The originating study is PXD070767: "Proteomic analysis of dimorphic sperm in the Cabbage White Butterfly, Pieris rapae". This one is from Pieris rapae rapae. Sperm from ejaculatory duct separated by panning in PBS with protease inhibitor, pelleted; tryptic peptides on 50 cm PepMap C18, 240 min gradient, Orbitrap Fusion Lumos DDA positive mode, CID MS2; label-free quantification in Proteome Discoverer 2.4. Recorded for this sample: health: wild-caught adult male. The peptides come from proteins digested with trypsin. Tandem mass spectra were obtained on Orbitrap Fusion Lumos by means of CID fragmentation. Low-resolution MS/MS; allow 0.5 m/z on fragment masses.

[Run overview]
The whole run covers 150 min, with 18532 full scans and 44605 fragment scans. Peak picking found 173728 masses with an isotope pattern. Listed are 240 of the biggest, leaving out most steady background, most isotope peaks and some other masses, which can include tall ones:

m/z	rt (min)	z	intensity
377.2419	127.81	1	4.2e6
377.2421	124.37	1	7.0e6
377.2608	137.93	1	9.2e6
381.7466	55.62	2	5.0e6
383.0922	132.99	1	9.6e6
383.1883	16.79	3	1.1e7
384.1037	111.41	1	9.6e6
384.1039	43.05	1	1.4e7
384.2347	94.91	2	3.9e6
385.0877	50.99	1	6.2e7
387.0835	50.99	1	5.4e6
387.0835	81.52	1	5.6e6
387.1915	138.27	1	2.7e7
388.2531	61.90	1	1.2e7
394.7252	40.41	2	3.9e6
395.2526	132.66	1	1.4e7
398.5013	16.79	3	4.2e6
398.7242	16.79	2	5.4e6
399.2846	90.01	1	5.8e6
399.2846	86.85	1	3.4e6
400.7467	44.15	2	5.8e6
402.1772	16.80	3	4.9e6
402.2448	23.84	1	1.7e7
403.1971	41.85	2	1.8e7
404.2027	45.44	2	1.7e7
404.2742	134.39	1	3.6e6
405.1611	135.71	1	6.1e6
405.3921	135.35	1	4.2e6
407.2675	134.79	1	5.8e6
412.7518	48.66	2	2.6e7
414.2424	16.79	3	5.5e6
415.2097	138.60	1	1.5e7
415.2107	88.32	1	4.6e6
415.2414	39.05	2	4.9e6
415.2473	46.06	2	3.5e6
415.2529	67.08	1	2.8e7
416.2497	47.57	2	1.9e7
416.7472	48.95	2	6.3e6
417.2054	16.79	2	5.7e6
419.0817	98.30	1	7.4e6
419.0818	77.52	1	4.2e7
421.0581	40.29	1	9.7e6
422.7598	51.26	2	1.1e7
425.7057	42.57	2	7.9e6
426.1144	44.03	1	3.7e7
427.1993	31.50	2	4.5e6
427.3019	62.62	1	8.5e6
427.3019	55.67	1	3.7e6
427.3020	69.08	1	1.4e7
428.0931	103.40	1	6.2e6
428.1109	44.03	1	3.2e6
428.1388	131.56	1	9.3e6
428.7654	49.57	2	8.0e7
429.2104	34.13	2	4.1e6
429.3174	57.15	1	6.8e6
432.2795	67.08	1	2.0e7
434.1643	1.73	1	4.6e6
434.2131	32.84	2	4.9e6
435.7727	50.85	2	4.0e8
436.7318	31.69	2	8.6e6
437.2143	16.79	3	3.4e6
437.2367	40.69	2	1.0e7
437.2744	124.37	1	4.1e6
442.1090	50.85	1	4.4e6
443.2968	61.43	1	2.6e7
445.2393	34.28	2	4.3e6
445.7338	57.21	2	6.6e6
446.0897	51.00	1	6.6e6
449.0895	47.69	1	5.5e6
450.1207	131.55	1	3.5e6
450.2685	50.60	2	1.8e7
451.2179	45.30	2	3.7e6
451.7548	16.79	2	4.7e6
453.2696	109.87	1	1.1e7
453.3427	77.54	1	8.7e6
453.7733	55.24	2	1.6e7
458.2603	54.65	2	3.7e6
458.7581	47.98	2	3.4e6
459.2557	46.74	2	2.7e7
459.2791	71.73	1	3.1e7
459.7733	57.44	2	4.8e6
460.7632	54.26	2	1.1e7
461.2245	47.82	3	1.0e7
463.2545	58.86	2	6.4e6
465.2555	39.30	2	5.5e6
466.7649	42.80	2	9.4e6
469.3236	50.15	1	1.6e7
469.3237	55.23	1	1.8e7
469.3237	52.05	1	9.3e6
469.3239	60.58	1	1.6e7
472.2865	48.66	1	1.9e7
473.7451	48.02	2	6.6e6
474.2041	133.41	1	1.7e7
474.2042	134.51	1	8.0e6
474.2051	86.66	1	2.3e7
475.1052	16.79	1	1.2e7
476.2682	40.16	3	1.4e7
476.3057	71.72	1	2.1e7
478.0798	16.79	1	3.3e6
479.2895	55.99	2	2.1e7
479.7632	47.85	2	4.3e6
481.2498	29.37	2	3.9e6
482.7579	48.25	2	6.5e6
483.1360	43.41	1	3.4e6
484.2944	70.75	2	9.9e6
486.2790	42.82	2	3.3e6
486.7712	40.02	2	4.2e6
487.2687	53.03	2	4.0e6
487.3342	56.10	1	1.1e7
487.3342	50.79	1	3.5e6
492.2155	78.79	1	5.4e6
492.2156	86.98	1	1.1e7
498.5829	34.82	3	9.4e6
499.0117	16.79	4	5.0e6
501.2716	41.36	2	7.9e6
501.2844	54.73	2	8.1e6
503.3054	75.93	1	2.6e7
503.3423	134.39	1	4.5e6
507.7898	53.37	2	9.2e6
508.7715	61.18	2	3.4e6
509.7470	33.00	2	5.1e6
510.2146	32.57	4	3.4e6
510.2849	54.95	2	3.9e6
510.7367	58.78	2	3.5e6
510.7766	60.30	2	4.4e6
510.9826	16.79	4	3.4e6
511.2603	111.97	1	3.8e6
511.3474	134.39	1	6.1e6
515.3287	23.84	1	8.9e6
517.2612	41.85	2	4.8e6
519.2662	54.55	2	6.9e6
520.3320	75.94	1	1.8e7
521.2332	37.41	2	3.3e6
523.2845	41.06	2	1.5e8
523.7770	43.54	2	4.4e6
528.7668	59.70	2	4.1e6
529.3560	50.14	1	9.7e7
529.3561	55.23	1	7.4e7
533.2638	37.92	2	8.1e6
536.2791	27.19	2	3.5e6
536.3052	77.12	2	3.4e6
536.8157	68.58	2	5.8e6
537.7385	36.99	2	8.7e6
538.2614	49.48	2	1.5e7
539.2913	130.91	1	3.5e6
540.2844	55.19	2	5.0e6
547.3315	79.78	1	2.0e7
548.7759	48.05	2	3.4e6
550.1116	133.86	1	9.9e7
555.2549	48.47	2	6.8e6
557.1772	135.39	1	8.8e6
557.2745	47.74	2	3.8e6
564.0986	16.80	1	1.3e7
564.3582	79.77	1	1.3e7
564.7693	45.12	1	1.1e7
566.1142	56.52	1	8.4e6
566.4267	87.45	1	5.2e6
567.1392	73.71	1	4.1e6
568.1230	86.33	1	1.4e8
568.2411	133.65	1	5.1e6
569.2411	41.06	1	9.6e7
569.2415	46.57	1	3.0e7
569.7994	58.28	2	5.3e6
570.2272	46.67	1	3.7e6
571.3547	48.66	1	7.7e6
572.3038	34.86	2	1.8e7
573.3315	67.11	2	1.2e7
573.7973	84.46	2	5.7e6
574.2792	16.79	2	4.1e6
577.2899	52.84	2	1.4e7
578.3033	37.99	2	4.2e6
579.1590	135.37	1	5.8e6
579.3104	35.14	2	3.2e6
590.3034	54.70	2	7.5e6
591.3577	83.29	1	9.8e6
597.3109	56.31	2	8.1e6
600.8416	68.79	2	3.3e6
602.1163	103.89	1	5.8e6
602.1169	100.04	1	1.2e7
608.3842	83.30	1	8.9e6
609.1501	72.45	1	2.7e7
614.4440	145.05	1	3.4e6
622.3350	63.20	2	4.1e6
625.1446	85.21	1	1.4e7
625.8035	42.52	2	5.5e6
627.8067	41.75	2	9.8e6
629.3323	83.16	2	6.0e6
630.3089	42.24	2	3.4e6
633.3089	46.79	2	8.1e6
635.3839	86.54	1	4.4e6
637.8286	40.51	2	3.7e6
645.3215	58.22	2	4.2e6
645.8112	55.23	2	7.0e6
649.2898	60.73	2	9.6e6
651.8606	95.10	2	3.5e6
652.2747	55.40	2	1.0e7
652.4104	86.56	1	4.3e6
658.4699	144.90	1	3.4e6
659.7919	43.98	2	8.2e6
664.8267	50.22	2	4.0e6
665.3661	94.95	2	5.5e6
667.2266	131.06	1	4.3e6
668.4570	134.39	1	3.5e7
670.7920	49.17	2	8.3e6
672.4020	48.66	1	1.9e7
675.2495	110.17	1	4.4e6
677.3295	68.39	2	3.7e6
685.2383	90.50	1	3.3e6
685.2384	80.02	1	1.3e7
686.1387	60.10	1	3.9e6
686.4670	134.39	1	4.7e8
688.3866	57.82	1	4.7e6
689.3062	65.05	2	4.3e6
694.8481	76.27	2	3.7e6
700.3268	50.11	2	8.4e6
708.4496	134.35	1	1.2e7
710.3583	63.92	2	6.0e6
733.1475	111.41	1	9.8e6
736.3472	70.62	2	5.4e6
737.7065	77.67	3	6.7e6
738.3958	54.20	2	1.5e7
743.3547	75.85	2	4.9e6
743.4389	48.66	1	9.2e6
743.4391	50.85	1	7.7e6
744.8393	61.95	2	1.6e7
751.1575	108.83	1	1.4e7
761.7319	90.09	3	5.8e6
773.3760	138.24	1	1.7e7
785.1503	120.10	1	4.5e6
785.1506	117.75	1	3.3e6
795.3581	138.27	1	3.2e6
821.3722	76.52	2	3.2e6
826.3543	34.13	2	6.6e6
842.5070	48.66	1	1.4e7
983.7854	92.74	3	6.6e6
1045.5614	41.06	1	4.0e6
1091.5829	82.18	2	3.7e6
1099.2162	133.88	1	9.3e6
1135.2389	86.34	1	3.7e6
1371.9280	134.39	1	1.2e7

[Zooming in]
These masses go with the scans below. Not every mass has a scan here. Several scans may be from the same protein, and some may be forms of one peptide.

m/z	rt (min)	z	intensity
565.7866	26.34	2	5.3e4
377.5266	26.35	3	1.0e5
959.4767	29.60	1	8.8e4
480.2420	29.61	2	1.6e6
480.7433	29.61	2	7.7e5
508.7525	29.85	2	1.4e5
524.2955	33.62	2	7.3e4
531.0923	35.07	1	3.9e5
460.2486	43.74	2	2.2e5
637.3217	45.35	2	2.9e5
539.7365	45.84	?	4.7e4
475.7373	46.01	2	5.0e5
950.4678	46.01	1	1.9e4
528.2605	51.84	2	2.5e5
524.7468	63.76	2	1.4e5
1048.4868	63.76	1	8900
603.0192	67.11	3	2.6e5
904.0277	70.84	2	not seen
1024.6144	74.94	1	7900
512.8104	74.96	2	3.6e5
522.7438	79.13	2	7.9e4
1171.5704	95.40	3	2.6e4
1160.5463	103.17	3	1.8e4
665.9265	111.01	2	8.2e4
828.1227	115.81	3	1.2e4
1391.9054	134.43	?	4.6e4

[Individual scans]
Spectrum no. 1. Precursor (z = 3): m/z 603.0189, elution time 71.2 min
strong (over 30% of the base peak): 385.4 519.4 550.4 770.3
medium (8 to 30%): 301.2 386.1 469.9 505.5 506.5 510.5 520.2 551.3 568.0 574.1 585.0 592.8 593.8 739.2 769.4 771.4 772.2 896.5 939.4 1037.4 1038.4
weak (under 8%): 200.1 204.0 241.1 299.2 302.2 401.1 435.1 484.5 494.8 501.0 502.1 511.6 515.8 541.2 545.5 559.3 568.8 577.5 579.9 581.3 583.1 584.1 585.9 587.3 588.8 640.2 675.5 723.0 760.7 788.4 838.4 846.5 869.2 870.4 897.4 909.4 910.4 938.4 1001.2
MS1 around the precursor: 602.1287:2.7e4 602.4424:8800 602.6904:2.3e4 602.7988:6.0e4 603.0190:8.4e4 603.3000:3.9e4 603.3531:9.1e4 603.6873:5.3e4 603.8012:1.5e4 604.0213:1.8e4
Proposed peptides: {"VAKPTLSQIVPVN(+0.98)GNLR": "45%", "VAKPTLSQIVPVNGN(+0.98)LR": "10%", "something else": "45%"}
Source protein: Uncharacterized protein (A0A220K8I0, Pieris rapae), if the peptide is right
Fragment matches under the best match: 299.2 [b3] | 385.4 [y7^2+] | 435.1 [y8^2+] | 469.9 [b9^2+] | 519.4 [b10^2+] | 568.0 [b11^2+] | 574.1 [y5] | 770.3 [y7] | 771.4 [y7 M+1] | 869.2 [y8] | 938.4 [b9] | 1037.4 [b10] | 1038.4 [b10 M+1]

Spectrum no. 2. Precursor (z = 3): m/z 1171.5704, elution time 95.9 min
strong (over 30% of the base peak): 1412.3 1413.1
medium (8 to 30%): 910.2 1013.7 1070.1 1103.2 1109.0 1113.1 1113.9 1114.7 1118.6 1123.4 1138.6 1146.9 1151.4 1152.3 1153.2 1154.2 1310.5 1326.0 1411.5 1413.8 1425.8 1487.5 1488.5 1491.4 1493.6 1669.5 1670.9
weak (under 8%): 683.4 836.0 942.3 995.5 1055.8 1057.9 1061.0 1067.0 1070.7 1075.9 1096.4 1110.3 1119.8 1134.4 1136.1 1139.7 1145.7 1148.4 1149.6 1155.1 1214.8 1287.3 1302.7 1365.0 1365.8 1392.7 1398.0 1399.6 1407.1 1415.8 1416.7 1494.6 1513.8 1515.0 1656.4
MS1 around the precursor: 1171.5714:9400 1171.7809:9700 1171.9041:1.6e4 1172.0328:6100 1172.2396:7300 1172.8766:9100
Proposed peptides: {"C(+57.02)C(+57.02)LYAGIHLNGINPGTTPSQWNFQVGPSPGIR with an M+1 precursor": "45%", "C(+57.02)C(+57.02)LYAGIHLNGINPGTTPSQWN(+0.98)FQVGPSPGIR": "5%", "something else": "50%"}
Source protein: glutamine synthetase (PIBRA_LOCUS3624, A0A9P0T4N0, Pieris brassicae), if the peptide is right
Fragment matches under the best match: 683.4 [y7] | 1013.7 [y19^2+] | 1070.7 [y20^2+] | 1413.8 [y27-H2O^2+] | 1669.5 [b31^2+]

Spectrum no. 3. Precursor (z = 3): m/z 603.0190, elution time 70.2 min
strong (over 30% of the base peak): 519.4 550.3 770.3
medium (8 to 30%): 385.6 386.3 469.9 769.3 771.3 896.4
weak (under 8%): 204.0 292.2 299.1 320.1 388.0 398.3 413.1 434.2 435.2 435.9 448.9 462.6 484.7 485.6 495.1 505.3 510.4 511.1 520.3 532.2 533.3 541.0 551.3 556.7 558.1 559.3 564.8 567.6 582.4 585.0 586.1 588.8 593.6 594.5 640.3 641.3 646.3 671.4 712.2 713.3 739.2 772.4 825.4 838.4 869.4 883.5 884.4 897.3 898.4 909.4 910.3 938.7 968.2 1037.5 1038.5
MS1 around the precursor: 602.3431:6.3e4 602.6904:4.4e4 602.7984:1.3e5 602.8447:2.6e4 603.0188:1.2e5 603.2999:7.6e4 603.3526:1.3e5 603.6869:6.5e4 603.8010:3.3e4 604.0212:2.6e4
Proposed peptides: {"VAKPTLSQIVPVN(+0.98)GNLR": "40%", "VAKPTLSQIVPVNGN(+0.98)LR": "5%", "something else": "55%"}
Source protein: Uncharacterized protein (A0A220K8I0, Pieris rapae), if the peptide is right
Fragment matches under the best match: 299.1 [b3] | 385.6 [y7^2+] | 435.2 [y8^2+] | 469.9 [b9^2+] | 519.4 [b10^2+] | 770.3 [y7] | 771.3 [y7 M+1] | 825.4 [b8] | 869.4 [y8] | 938.7 [b9] | 1037.5 [b10] | 1038.5 [b10 M+1]

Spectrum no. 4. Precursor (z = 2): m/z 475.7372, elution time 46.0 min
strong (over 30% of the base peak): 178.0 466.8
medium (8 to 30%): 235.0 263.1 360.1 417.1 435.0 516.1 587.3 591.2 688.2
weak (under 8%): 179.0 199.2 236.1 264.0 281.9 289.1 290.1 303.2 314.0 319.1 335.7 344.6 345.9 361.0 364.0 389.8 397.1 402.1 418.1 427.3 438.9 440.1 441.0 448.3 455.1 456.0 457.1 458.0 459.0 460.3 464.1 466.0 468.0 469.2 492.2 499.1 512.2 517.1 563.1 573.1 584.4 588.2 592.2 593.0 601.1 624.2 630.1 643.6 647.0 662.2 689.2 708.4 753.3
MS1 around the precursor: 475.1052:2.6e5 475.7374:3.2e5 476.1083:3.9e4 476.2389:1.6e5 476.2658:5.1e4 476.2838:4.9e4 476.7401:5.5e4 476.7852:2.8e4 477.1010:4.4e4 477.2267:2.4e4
Proposed peptides: {"DFTAGVANR": "99%"}
Source protein: glutamine synthetase (PIBRA_LOCUS3624, A0A9P0T4N0, Pieris brassicae)
Fragment matches: 235.0 [a2] | 263.1 [b2] | 289.1 [y2] | 344.6 [y7^2+] | 360.1 [y3] | 361.0 [y3 M+1] | 364.0 [b3] | 417.1 [b4-H2O] | 435.0 [b4] | 466.8 [p-H2O^2+] | 516.1 [y5] | 517.1 [y5 M+1] | 573.1 [b6-H2O] | 587.3 [y6] | 588.2 [y6 M+1] | 591.2 [b6] | 592.2 [b6 M+1] | 662.2 [b7] | 688.2 [y7] | 689.2 [y7 M+1]

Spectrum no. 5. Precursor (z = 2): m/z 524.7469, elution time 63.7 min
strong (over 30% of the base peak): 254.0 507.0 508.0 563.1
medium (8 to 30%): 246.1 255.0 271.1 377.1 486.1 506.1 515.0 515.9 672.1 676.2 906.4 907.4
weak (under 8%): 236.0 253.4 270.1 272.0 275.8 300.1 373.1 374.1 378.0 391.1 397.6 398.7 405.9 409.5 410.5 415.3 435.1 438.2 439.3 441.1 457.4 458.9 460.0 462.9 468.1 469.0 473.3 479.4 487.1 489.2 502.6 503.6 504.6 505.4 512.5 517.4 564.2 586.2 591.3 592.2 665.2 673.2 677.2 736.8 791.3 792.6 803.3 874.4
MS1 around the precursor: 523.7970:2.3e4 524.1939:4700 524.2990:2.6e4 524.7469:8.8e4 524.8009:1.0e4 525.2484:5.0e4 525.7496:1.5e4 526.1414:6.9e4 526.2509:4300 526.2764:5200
Proposed peptides: {"AADDLWMAR": "99%"}
Source protein: glutamine synthetase (PIBRA_LOCUS3624, A0A9P0T4N0, Pieris brassicae)
Fragment matches: 246.1 [y2] | 373.1 [b4] | 377.1 [y3] | 378.0 [y3 M+1] | 468.1 [b5-H2O] | 486.1 [b5] | 487.1 [b5 M+1] | 515.9 [p-H2O^2+] | 563.1 [y4] | 564.2 [y4 M+1] | 672.1 [b6] | 673.2 [b6 M+1] | 676.2 [y5] | 677.2 [y5 M+1] | 791.3 [y6] | 803.3 [b7] | 874.4 [b8] | 906.4 [y7]

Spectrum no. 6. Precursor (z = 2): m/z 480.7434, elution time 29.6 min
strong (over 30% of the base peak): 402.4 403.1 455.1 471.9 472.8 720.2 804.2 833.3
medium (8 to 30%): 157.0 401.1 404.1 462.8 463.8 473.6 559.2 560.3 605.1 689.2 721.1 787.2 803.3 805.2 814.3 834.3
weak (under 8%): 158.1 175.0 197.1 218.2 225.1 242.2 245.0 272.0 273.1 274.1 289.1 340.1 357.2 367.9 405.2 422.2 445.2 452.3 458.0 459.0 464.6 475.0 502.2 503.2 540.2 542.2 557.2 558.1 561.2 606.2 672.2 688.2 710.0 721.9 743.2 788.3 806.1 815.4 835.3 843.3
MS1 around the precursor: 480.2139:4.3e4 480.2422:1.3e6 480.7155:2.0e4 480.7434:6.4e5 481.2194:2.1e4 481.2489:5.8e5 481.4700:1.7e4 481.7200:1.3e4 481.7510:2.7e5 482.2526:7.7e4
Proposed peptides: {"GVDEGVN(+0.98)AAK": "60%", "GVDEGVNAAK with an M+1 precursor": "30%"}
Source protein: Uncharacterized protein (A0A220K8I0, Pieris rapae)
Fragment matches under the best match: 157.0 [b2] | 218.2 [y2] | 272.0 [b3] | 289.1 [y3] | 401.1 [b4] | 403.1 [y8^2+] | 404.1 [y4] | 405.2 [y4 M+1] | 458.0 [b5] | 471.9 [p-H2O^2+] | 503.2 [y5] | 557.2 [b6] | 560.3 [y6] | 561.2 [y6 M+1] | 672.2 [b7] | 689.2 [y7] | 743.2 [b8] | 804.2 [y8] | 805.2 [y8 M+1] | 814.3 [b9] | 815.4 [b9 M+1]

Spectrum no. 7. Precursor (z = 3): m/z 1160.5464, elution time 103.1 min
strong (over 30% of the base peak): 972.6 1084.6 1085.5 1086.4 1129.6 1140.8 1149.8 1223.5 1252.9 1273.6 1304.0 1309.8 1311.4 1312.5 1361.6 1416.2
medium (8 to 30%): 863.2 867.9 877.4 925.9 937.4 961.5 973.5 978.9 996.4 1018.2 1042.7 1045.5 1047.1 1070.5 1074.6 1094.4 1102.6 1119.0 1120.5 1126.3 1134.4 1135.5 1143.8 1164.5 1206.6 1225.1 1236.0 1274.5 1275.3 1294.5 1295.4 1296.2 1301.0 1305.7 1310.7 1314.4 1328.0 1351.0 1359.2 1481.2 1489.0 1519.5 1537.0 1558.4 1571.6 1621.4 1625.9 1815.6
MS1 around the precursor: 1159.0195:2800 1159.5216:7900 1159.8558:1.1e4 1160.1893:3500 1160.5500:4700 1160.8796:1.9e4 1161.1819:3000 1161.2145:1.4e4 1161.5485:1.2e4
Proposed peptides: {"LAEEYGTVATFEPQPIEDWPGNGTFVYFSSK": "90%"}
Source protein: glutamine synthetase (PIBRA_LOCUS3624, A0A9P0T4N0, Pieris brassicae)
Fragment matches: 867.9 [y15^2+] | 972.6 [y17^2+] | 978.9 [y8] | 996.4 [b18^2+] | 1085.5 [y19^2+] | 1149.8 [y10 or y20^2+] | 1223.5 [y21^2+ or b22^2+] | 1273.6 [y22^2+] | 1304.0 [y12] | 1519.5 [y27^2+] | 1537.0 [b14] | 1571.6 [b28-H2O^2+]

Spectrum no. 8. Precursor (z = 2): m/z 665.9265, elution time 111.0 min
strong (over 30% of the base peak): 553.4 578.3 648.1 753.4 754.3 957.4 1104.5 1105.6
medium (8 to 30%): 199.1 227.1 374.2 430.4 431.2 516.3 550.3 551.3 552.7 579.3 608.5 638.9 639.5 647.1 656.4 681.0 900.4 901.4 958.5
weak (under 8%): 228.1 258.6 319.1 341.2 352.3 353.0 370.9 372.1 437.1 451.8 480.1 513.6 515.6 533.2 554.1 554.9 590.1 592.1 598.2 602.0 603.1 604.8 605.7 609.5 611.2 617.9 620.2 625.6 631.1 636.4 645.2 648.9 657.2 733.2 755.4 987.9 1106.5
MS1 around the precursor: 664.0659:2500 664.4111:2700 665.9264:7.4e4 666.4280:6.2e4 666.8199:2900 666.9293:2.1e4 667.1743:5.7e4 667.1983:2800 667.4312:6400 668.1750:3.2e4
Proposed peptides: {"LLFGFPLIVIAK": "99%"}
Source protein: Uncharacterized protein (A0A220K8I0, Pieris rapae)
Fragment matches: 199.1 [a2] | 227.1 [b2] | 374.2 [b3] | 430.4 [y4] | 431.2 [b4] | 550.3 [a5] | 552.7 [y10^2+] | 578.3 [b5] | 579.3 [b5 M+1] | 656.4 [y6] | 753.4 [y7] | 754.3 [y7 M+1] | 900.4 [y8] | 901.4 [b8] | 957.4 [y9] | 958.5 [y9 M+1] | 1104.5 [y10] | 1105.6 [y10 M+1]

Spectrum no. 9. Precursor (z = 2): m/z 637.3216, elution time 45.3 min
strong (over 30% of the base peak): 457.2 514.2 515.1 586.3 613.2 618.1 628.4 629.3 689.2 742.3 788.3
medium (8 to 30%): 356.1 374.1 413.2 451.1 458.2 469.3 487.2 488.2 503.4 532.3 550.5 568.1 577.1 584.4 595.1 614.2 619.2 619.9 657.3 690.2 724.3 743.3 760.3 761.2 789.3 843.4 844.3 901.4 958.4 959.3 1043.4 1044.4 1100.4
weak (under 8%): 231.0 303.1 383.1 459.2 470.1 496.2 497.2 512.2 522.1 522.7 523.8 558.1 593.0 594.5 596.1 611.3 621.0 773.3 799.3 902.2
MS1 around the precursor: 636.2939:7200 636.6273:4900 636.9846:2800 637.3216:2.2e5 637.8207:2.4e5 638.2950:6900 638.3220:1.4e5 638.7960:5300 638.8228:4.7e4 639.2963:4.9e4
Proposed peptides: {"TESLTVEGPANR": "90%"}
Source protein: Uncharacterized protein (PIBRA_LOCUS5244, A0A9P0TBM8, Pieris brassicae)
Fragment matches: 231.0 [b2] | 413.2 [b4-H2O or y8-H2O^2+] | 457.2 [y4] | 458.2 [y4 M+1] | 496.2 [y5-H2O] | 514.2 [y5] | 515.1 [y5 M+1] | 522.7 [y10^2+] | 532.3 [b5] | 613.2 [b6-H2O] | 614.2 [b6-H2O M+1] | 628.4 [p-H2O^2+] | 724.3 [y7-H2O] | 742.3 [y7] | 743.3 [y7 M+1] | 760.3 [b7] | 761.2 [b7 M+1] | 799.3 [b8-H2O] | 843.4 [y8] | 844.3 [y8 M+1] | 1043.4 [y10] | 1044.4 [y10 M+1]

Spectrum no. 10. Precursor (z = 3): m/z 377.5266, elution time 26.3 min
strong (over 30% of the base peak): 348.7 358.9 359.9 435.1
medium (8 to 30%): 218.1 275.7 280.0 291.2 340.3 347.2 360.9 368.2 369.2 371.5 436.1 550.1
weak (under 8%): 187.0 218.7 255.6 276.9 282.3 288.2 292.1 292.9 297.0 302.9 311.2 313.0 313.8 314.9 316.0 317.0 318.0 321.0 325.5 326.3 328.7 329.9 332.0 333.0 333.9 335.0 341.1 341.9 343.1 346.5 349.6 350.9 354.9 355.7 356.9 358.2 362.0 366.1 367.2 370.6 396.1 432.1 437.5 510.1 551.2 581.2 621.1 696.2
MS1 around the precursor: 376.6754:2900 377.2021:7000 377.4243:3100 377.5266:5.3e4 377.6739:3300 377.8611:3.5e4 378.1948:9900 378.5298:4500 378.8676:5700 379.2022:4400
Proposed peptides: {"RPAANADPYR": "85%", "something else": "15%"}
Source protein: glutamine synthetase (PIBRA_LOCUS3624, A0A9P0T4N0, Pieris brassicae)
Fragment matches: 218.1 [y3^2+] | 275.7 [y4^2+] | 291.2 [b6^2+] | 348.7 [b7^2+] | 368.2 [y6^2+] | 371.5 [p-H2O^3+] | 396.1 [b4] | 435.1 [y3] | 436.1 [y3 M+1] | 510.1 [b5] | 550.1 [y4] | 551.2 [y4 M+1] | 581.2 [b6] | 696.2 [b7]

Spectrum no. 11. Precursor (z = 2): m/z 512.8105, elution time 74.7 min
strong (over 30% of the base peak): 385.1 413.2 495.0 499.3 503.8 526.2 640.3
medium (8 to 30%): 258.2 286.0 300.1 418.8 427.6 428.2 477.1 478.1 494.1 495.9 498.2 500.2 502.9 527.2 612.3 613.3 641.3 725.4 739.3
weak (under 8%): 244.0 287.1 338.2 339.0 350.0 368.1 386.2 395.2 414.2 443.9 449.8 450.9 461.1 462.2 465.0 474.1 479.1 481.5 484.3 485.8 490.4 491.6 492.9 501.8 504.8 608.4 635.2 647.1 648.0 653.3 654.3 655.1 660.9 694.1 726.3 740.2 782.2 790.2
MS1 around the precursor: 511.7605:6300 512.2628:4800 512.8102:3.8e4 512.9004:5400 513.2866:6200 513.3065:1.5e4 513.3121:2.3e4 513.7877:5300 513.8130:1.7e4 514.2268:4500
Proposed peptides: {"GLEIIPNLR": "95%"}
Source protein: Uncharacterized protein (PMACD_LOCUS15036, A0A821XHV9, Pieris macdunnoughi)
Fragment matches: 300.1 [b3] | 395.2 [b4-H2O] | 413.2 [b4] | 414.2 [b4 M+1] | 418.8 [y7-H2O^2+] | 428.2 [y7^2+] | 499.3 [y4] | 500.2 [y4 M+1] | 503.8 [p-H2O^2+] | 526.2 [b5] | 527.2 [b5 M+1] | 612.3 [y5] | 725.4 [y6] | 726.3 [y6 M+1]

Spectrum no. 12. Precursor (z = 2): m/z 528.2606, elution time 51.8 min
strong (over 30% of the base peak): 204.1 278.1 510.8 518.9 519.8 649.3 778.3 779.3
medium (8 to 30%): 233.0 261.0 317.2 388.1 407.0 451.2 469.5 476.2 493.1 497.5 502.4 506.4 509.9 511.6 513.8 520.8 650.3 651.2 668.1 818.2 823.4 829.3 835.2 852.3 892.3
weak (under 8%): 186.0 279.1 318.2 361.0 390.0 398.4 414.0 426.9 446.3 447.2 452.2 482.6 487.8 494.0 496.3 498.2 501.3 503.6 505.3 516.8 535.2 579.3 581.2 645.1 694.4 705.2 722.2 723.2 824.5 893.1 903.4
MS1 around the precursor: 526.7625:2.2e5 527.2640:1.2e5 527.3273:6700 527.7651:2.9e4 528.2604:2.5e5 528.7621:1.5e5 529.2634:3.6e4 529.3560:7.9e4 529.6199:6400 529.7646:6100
Proposed peptides: {"YNENFALGK": "99%"}
Source protein: Uncharacterized protein (PIBRA_LOCUS5244, A0A9P0TBM8, Pieris brassicae)
Fragment matches: 186.0 [y2-H2O] | 204.1 [y2] | 261.0 [b2-NH3] | 278.1 [b2] | 317.2 [y3] | 388.1 [y4] | 390.0 [b3-NH3] | 407.0 [b3] | 493.1 [a4] | 518.9 [p-H2O^2+] | 535.2 [y5] | 649.3 [y6] | 650.3 [y6 M+1] | 668.1 [b5] | 722.2 [b6-NH3] | 778.3 [y7] | 779.3 [y7 M+1] | 852.3 [b7] | 892.3 [y8 or b8-NH3]

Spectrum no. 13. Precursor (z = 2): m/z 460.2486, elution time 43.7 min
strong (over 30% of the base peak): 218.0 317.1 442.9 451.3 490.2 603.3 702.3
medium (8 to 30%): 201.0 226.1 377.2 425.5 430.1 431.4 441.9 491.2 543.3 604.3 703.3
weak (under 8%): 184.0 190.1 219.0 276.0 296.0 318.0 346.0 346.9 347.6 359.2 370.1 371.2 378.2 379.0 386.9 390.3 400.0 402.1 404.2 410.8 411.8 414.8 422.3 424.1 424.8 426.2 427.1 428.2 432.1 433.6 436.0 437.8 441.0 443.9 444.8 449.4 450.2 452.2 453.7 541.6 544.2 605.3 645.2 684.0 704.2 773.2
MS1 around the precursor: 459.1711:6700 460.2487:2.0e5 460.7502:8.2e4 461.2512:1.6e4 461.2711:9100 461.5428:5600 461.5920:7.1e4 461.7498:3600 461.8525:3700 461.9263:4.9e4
Proposed peptides: {"GC(+57.02)VILTEK": "99%"}
Source protein: a variant or close relative of glutamine synthetase (PIBRA_LOCUS3624, A0A9P0T4N0, Pieris brassicae)
Fragment matches: 190.1 [a2] | 201.0 [b2-NH3] | 218.0 [b2] | 276.0 [y2] | 317.1 [b3] | 377.2 [y3] | 378.2 [y3 M+1] | 430.1 [b4] | 451.3 [p-H2O^2+] | 490.2 [y4] | 491.2 [y4 M+1] | 543.3 [b5] | 544.2 [b5 M+1] | 603.3 [y5] | 604.3 [y5 M+1] | 702.3 [y6] | 703.3 [y6 M+1]

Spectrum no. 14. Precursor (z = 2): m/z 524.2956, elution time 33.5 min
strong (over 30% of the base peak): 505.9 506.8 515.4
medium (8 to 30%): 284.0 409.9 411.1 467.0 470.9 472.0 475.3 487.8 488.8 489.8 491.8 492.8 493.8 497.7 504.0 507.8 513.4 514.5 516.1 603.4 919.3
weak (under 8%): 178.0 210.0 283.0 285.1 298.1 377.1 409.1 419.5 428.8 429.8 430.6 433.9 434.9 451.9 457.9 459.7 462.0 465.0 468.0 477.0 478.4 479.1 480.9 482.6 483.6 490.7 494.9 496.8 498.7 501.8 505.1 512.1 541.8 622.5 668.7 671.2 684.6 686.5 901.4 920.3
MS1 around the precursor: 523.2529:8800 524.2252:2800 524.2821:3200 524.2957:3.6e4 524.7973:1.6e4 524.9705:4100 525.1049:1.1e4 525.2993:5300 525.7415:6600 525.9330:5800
Compared with scan 13, this peptide measures about 128.09 Da heavier. Recurring here: that scan's y3 and y5. Shifted by that mass: that scan's b5 to 671.2 (b6 here).
Proposed peptides: {"KGC(+57.02)VILTEK": "95%"}
Source protein: a variant or close relative of glutamine synthetase (PIBRA_LOCUS3624, A0A9P0T4N0, Pieris brassicae)
Fragment matches: 377.1 [y3] | 515.4 [p-H2O^2+] | 603.4 [y5] | 671.2 [b6] | 919.3 [y8] | 920.3 [y8 M+1]

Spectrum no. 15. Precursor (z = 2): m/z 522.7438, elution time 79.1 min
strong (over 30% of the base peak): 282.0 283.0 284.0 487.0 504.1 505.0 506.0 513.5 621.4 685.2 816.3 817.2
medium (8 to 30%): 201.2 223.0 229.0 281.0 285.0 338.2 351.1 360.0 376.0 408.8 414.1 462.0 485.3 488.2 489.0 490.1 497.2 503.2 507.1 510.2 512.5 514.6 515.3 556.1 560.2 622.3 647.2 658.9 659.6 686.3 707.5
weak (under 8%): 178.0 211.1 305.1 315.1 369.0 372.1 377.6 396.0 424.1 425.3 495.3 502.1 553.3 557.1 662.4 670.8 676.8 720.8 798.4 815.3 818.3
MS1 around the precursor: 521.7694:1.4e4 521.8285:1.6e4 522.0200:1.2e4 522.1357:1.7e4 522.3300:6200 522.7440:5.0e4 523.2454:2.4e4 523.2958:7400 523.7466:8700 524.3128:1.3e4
Proposed peptides: {"DLMEAFYR": "98%"}
Source protein: glutamine synthetase (PIBRA_LOCUS3624, A0A9P0T4N0, Pieris brassicae)
Fragment matches: 211.1 [b2-H2O] | 229.0 [b2] | 338.2 [y2] | 360.0 [b3] | 408.8 [y6^2+] | 485.3 [y3] | 489.0 [b4] | 513.5 [p-H2O^2+] | 556.1 [y4] | 557.1 [y4 M+1] | 560.2 [b5] | 685.2 [y5] | 686.3 [y5 M+1] | 798.4 [y6-H2O] | 816.3 [y6] | 817.2 [y6 M+1]

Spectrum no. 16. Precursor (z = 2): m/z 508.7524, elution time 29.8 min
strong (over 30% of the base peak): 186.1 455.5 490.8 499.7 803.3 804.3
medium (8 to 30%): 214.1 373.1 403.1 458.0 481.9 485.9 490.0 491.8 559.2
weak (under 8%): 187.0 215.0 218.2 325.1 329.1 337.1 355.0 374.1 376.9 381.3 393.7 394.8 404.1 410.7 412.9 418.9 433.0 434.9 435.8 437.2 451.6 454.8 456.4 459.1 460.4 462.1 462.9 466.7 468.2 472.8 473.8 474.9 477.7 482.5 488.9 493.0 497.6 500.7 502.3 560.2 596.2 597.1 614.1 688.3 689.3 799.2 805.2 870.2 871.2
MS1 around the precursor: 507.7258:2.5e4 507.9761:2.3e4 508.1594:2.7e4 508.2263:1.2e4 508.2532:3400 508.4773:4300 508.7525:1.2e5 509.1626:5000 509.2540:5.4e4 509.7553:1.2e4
Proposed peptides: {"(+57.02)-GVDEGVNAAK": "80%", "something else": "20%"}
Source protein: Uncharacterized protein (A0A220K8I0, Pieris rapae), if the peptide is right
Fragment matches: 186.1 [a2] | 214.1 [b2] | 218.2 [y2] | 329.1 [b3] | 403.1 [y4] | 404.1 [y4 M+1] | 451.6 [y9^2+] | 458.0 [b4] | 459.1 [b4 M+1] | 499.7 [p-H2O^2+] | 502.3 [y5] | 559.2 [y6] | 560.2 [y6 M+1] | 596.2 [b6-H2O] | 614.1 [b6] | 688.3 [y7] | 689.3 [y7 M+1] | 799.2 [b8] | 803.3 [y8] | 804.3 [y8 M+1] | 870.2 [b9] | 871.2 [b9 M+1]

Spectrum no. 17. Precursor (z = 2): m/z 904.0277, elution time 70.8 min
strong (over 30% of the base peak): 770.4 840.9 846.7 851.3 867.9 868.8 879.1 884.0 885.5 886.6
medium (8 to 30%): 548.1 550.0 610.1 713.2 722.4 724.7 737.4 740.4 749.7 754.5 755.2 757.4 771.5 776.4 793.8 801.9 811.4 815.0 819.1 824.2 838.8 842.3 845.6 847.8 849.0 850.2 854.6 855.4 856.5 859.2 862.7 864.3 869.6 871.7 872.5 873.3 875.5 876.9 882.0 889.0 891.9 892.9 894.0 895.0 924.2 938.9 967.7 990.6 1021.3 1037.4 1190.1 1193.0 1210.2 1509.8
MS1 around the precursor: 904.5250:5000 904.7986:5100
Proposed peptides: no peptide assigned

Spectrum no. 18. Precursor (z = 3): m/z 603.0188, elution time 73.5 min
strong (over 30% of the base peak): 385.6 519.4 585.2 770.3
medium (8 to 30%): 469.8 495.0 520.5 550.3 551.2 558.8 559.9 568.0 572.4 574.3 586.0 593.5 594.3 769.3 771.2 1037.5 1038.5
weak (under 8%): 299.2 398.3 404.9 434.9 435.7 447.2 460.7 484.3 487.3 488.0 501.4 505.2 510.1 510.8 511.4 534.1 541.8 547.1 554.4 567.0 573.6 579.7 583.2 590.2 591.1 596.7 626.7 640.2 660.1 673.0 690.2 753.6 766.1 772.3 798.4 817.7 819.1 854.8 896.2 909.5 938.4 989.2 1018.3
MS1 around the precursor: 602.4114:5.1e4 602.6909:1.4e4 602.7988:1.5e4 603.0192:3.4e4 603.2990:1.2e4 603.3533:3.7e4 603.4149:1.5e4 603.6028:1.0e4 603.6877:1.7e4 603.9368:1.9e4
Proposed peptides: {"VAKPTLSQIVPVN(+0.98)GNLR": "65%", "VAKPTLSQIVPVNGN(+0.98)LR": "20%"}
Source protein: Uncharacterized protein (A0A220K8I0, Pieris rapae)
Fragment matches under the best match: 299.2 [b3] | 385.6 [y7^2+] | 469.8 [b9^2+] | 519.4 [b10^2+] | 558.8 [b11-H2O^2+] | 568.0 [b11^2+] | 574.3 [y5] | 770.3 [y7] | 771.2 [y7 M+1] | 938.4 [b9] | 1037.5 [b10]

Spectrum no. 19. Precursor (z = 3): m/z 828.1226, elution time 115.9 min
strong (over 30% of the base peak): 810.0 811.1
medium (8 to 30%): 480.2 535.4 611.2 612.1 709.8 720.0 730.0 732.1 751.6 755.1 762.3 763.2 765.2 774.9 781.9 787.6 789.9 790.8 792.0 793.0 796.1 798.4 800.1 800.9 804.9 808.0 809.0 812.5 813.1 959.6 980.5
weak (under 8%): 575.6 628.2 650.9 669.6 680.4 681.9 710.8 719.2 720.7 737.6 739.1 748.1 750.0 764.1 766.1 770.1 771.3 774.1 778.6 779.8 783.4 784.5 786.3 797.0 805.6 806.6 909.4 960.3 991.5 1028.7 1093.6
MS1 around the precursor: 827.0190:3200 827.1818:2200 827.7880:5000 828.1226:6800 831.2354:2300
Proposed peptides: unassigned

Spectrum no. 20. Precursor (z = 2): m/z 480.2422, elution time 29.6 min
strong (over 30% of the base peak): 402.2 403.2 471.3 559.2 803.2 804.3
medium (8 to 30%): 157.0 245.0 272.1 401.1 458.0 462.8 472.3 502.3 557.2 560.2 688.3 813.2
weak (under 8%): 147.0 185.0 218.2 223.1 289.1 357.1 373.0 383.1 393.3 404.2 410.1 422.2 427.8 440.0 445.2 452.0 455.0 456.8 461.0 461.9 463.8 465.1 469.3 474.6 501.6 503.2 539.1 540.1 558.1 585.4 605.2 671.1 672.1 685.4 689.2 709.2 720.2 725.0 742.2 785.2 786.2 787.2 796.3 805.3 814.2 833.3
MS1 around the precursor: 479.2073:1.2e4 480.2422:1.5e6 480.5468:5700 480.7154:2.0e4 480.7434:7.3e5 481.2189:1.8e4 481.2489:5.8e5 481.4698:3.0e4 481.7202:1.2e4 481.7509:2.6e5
Proposed peptides: {"GVDEGVNAAK": "99%"}
Source protein: Uncharacterized protein (A0A220K8I0, Pieris rapae)
Fragment matches: 147.0 [y1] | 157.0 [b2] | 218.2 [y2] | 272.1 [b3] | 289.1 [y3] | 373.0 [a4] | 383.1 [b4-H2O] | 401.1 [b4] | 402.2 [y8^2+] | 403.2 [y4] | 404.2 [y4 M+1] | 440.0 [b5-H2O] | 458.0 [b5] | 471.3 [p-H2O^2+] | 502.3 [y5] | 503.2 [y5 M+1] | 539.1 [b6-H2O] | 540.1 [b6-H2O M+1] | 557.2 [b6] | 558.1 [b6 M+1] | 559.2 [y6] | 560.2 [y6 M+1] | 671.1 [b7] | 672.1 [b7 M+1] | 688.3 [y7] | 689.2 [y7 M+1] | 742.2 [b8] | 796.3 [b9-NH3] | 803.2 [y8] | 804.3 [y8 M+1] | 813.2 [b9] | 814.2 [b9 M+1]

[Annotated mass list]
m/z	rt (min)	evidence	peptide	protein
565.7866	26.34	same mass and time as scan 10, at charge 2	RPAANADPYR	glutamine synthetase (A0A9P0T4N0)
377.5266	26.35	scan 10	RPAANADPYR	glutamine synthetase (A0A9P0T4N0)
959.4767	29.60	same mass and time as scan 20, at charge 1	GVDEGVNAAK	Uncharacterized protein (A0A220K8I0)
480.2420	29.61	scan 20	GVDEGVNAAK	Uncharacterized protein (A0A220K8I0)
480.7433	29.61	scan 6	GVDEGVN(+0.98)AAK (uncertain)	Uncharacterized protein (A0A220K8I0)
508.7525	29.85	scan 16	(+57.02)-GVDEGVNAAK (uncertain)	Uncharacterized protein (A0A220K8I0), if the peptide is right
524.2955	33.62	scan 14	KGC(+57.02)VILTEK	a variant or close relative of glutamine synthetase (A0A9P0T4N0)
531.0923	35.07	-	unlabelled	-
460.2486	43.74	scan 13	GC(+57.02)VILTEK	a variant or close relative of glutamine synthetase (A0A9P0T4N0)
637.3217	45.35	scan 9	TESLTVEGPANR	Uncharacterized protein (A0A9P0TBM8)
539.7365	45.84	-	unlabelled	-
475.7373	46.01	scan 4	DFTAGVANR	glutamine synthetase (A0A9P0T4N0)
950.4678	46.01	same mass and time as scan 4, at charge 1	DFTAGVANR	glutamine synthetase (A0A9P0T4N0)
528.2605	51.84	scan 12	YNENFALGK	Uncharacterized protein (A0A9P0TBM8)
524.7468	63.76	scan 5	AADDLWMAR	glutamine synthetase (A0A9P0T4N0)
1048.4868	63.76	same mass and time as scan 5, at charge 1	AADDLWMAR	glutamine synthetase (A0A9P0T4N0)
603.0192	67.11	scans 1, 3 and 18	VAKPTLSQIVPVN(+0.98)GNLR (site uncertain)	Uncharacterized protein (A0A220K8I0)
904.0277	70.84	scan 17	unlabelled	-
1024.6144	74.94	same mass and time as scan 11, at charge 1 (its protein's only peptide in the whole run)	GLEIIPNLR	Uncharacterized protein (A0A821XHV9) (rests on one peptide)
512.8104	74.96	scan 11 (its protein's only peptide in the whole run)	GLEIIPNLR	Uncharacterized protein (A0A821XHV9) (rests on one peptide)
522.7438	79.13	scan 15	DLMEAFYR	glutamine synthetase (A0A9P0T4N0)
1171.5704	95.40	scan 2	C(+57.02)C(+57.02)LYAGIHLNGINPGTTPSQWNFQVGPSPGIR with an M+1 precursor (only a guess)	glutamine synthetase (A0A9P0T4N0), if the peptide is right
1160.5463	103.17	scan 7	LAEEYGTVATFEPQPIEDWPGNGTFVYFSSK	glutamine synthetase (A0A9P0T4N0)
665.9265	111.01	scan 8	LLFGFPLIVIAK	Uncharacterized protein (A0A220K8I0)
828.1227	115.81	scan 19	unlabelled	-
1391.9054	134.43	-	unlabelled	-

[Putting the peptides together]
- Scans 4, 5, 7, 10, 13, 14 and 15: 7 peptides of glutamine synthetase (PIBRA_LOCUS3624, A0A9P0T4N0, Pieris brassicae) or of its close relatives. Scan 2 may belong here too.
- Scans 6, 8, 18 and 20: 3 peptides of Uncharacterized protein (A0A220K8I0, Pieris rapae). These scans cover residues 143-159, 170-181 and 199-208 of its 212 residues. Scans 1, 3 and 16 may belong here too.
- Scans 9 and 12: 2 peptides of Uncharacterized protein (PIBRA_LOCUS5244, A0A9P0TBM8, Pieris brassicae). These scans cover residues 88-99 and 224-232 of its 237 residues.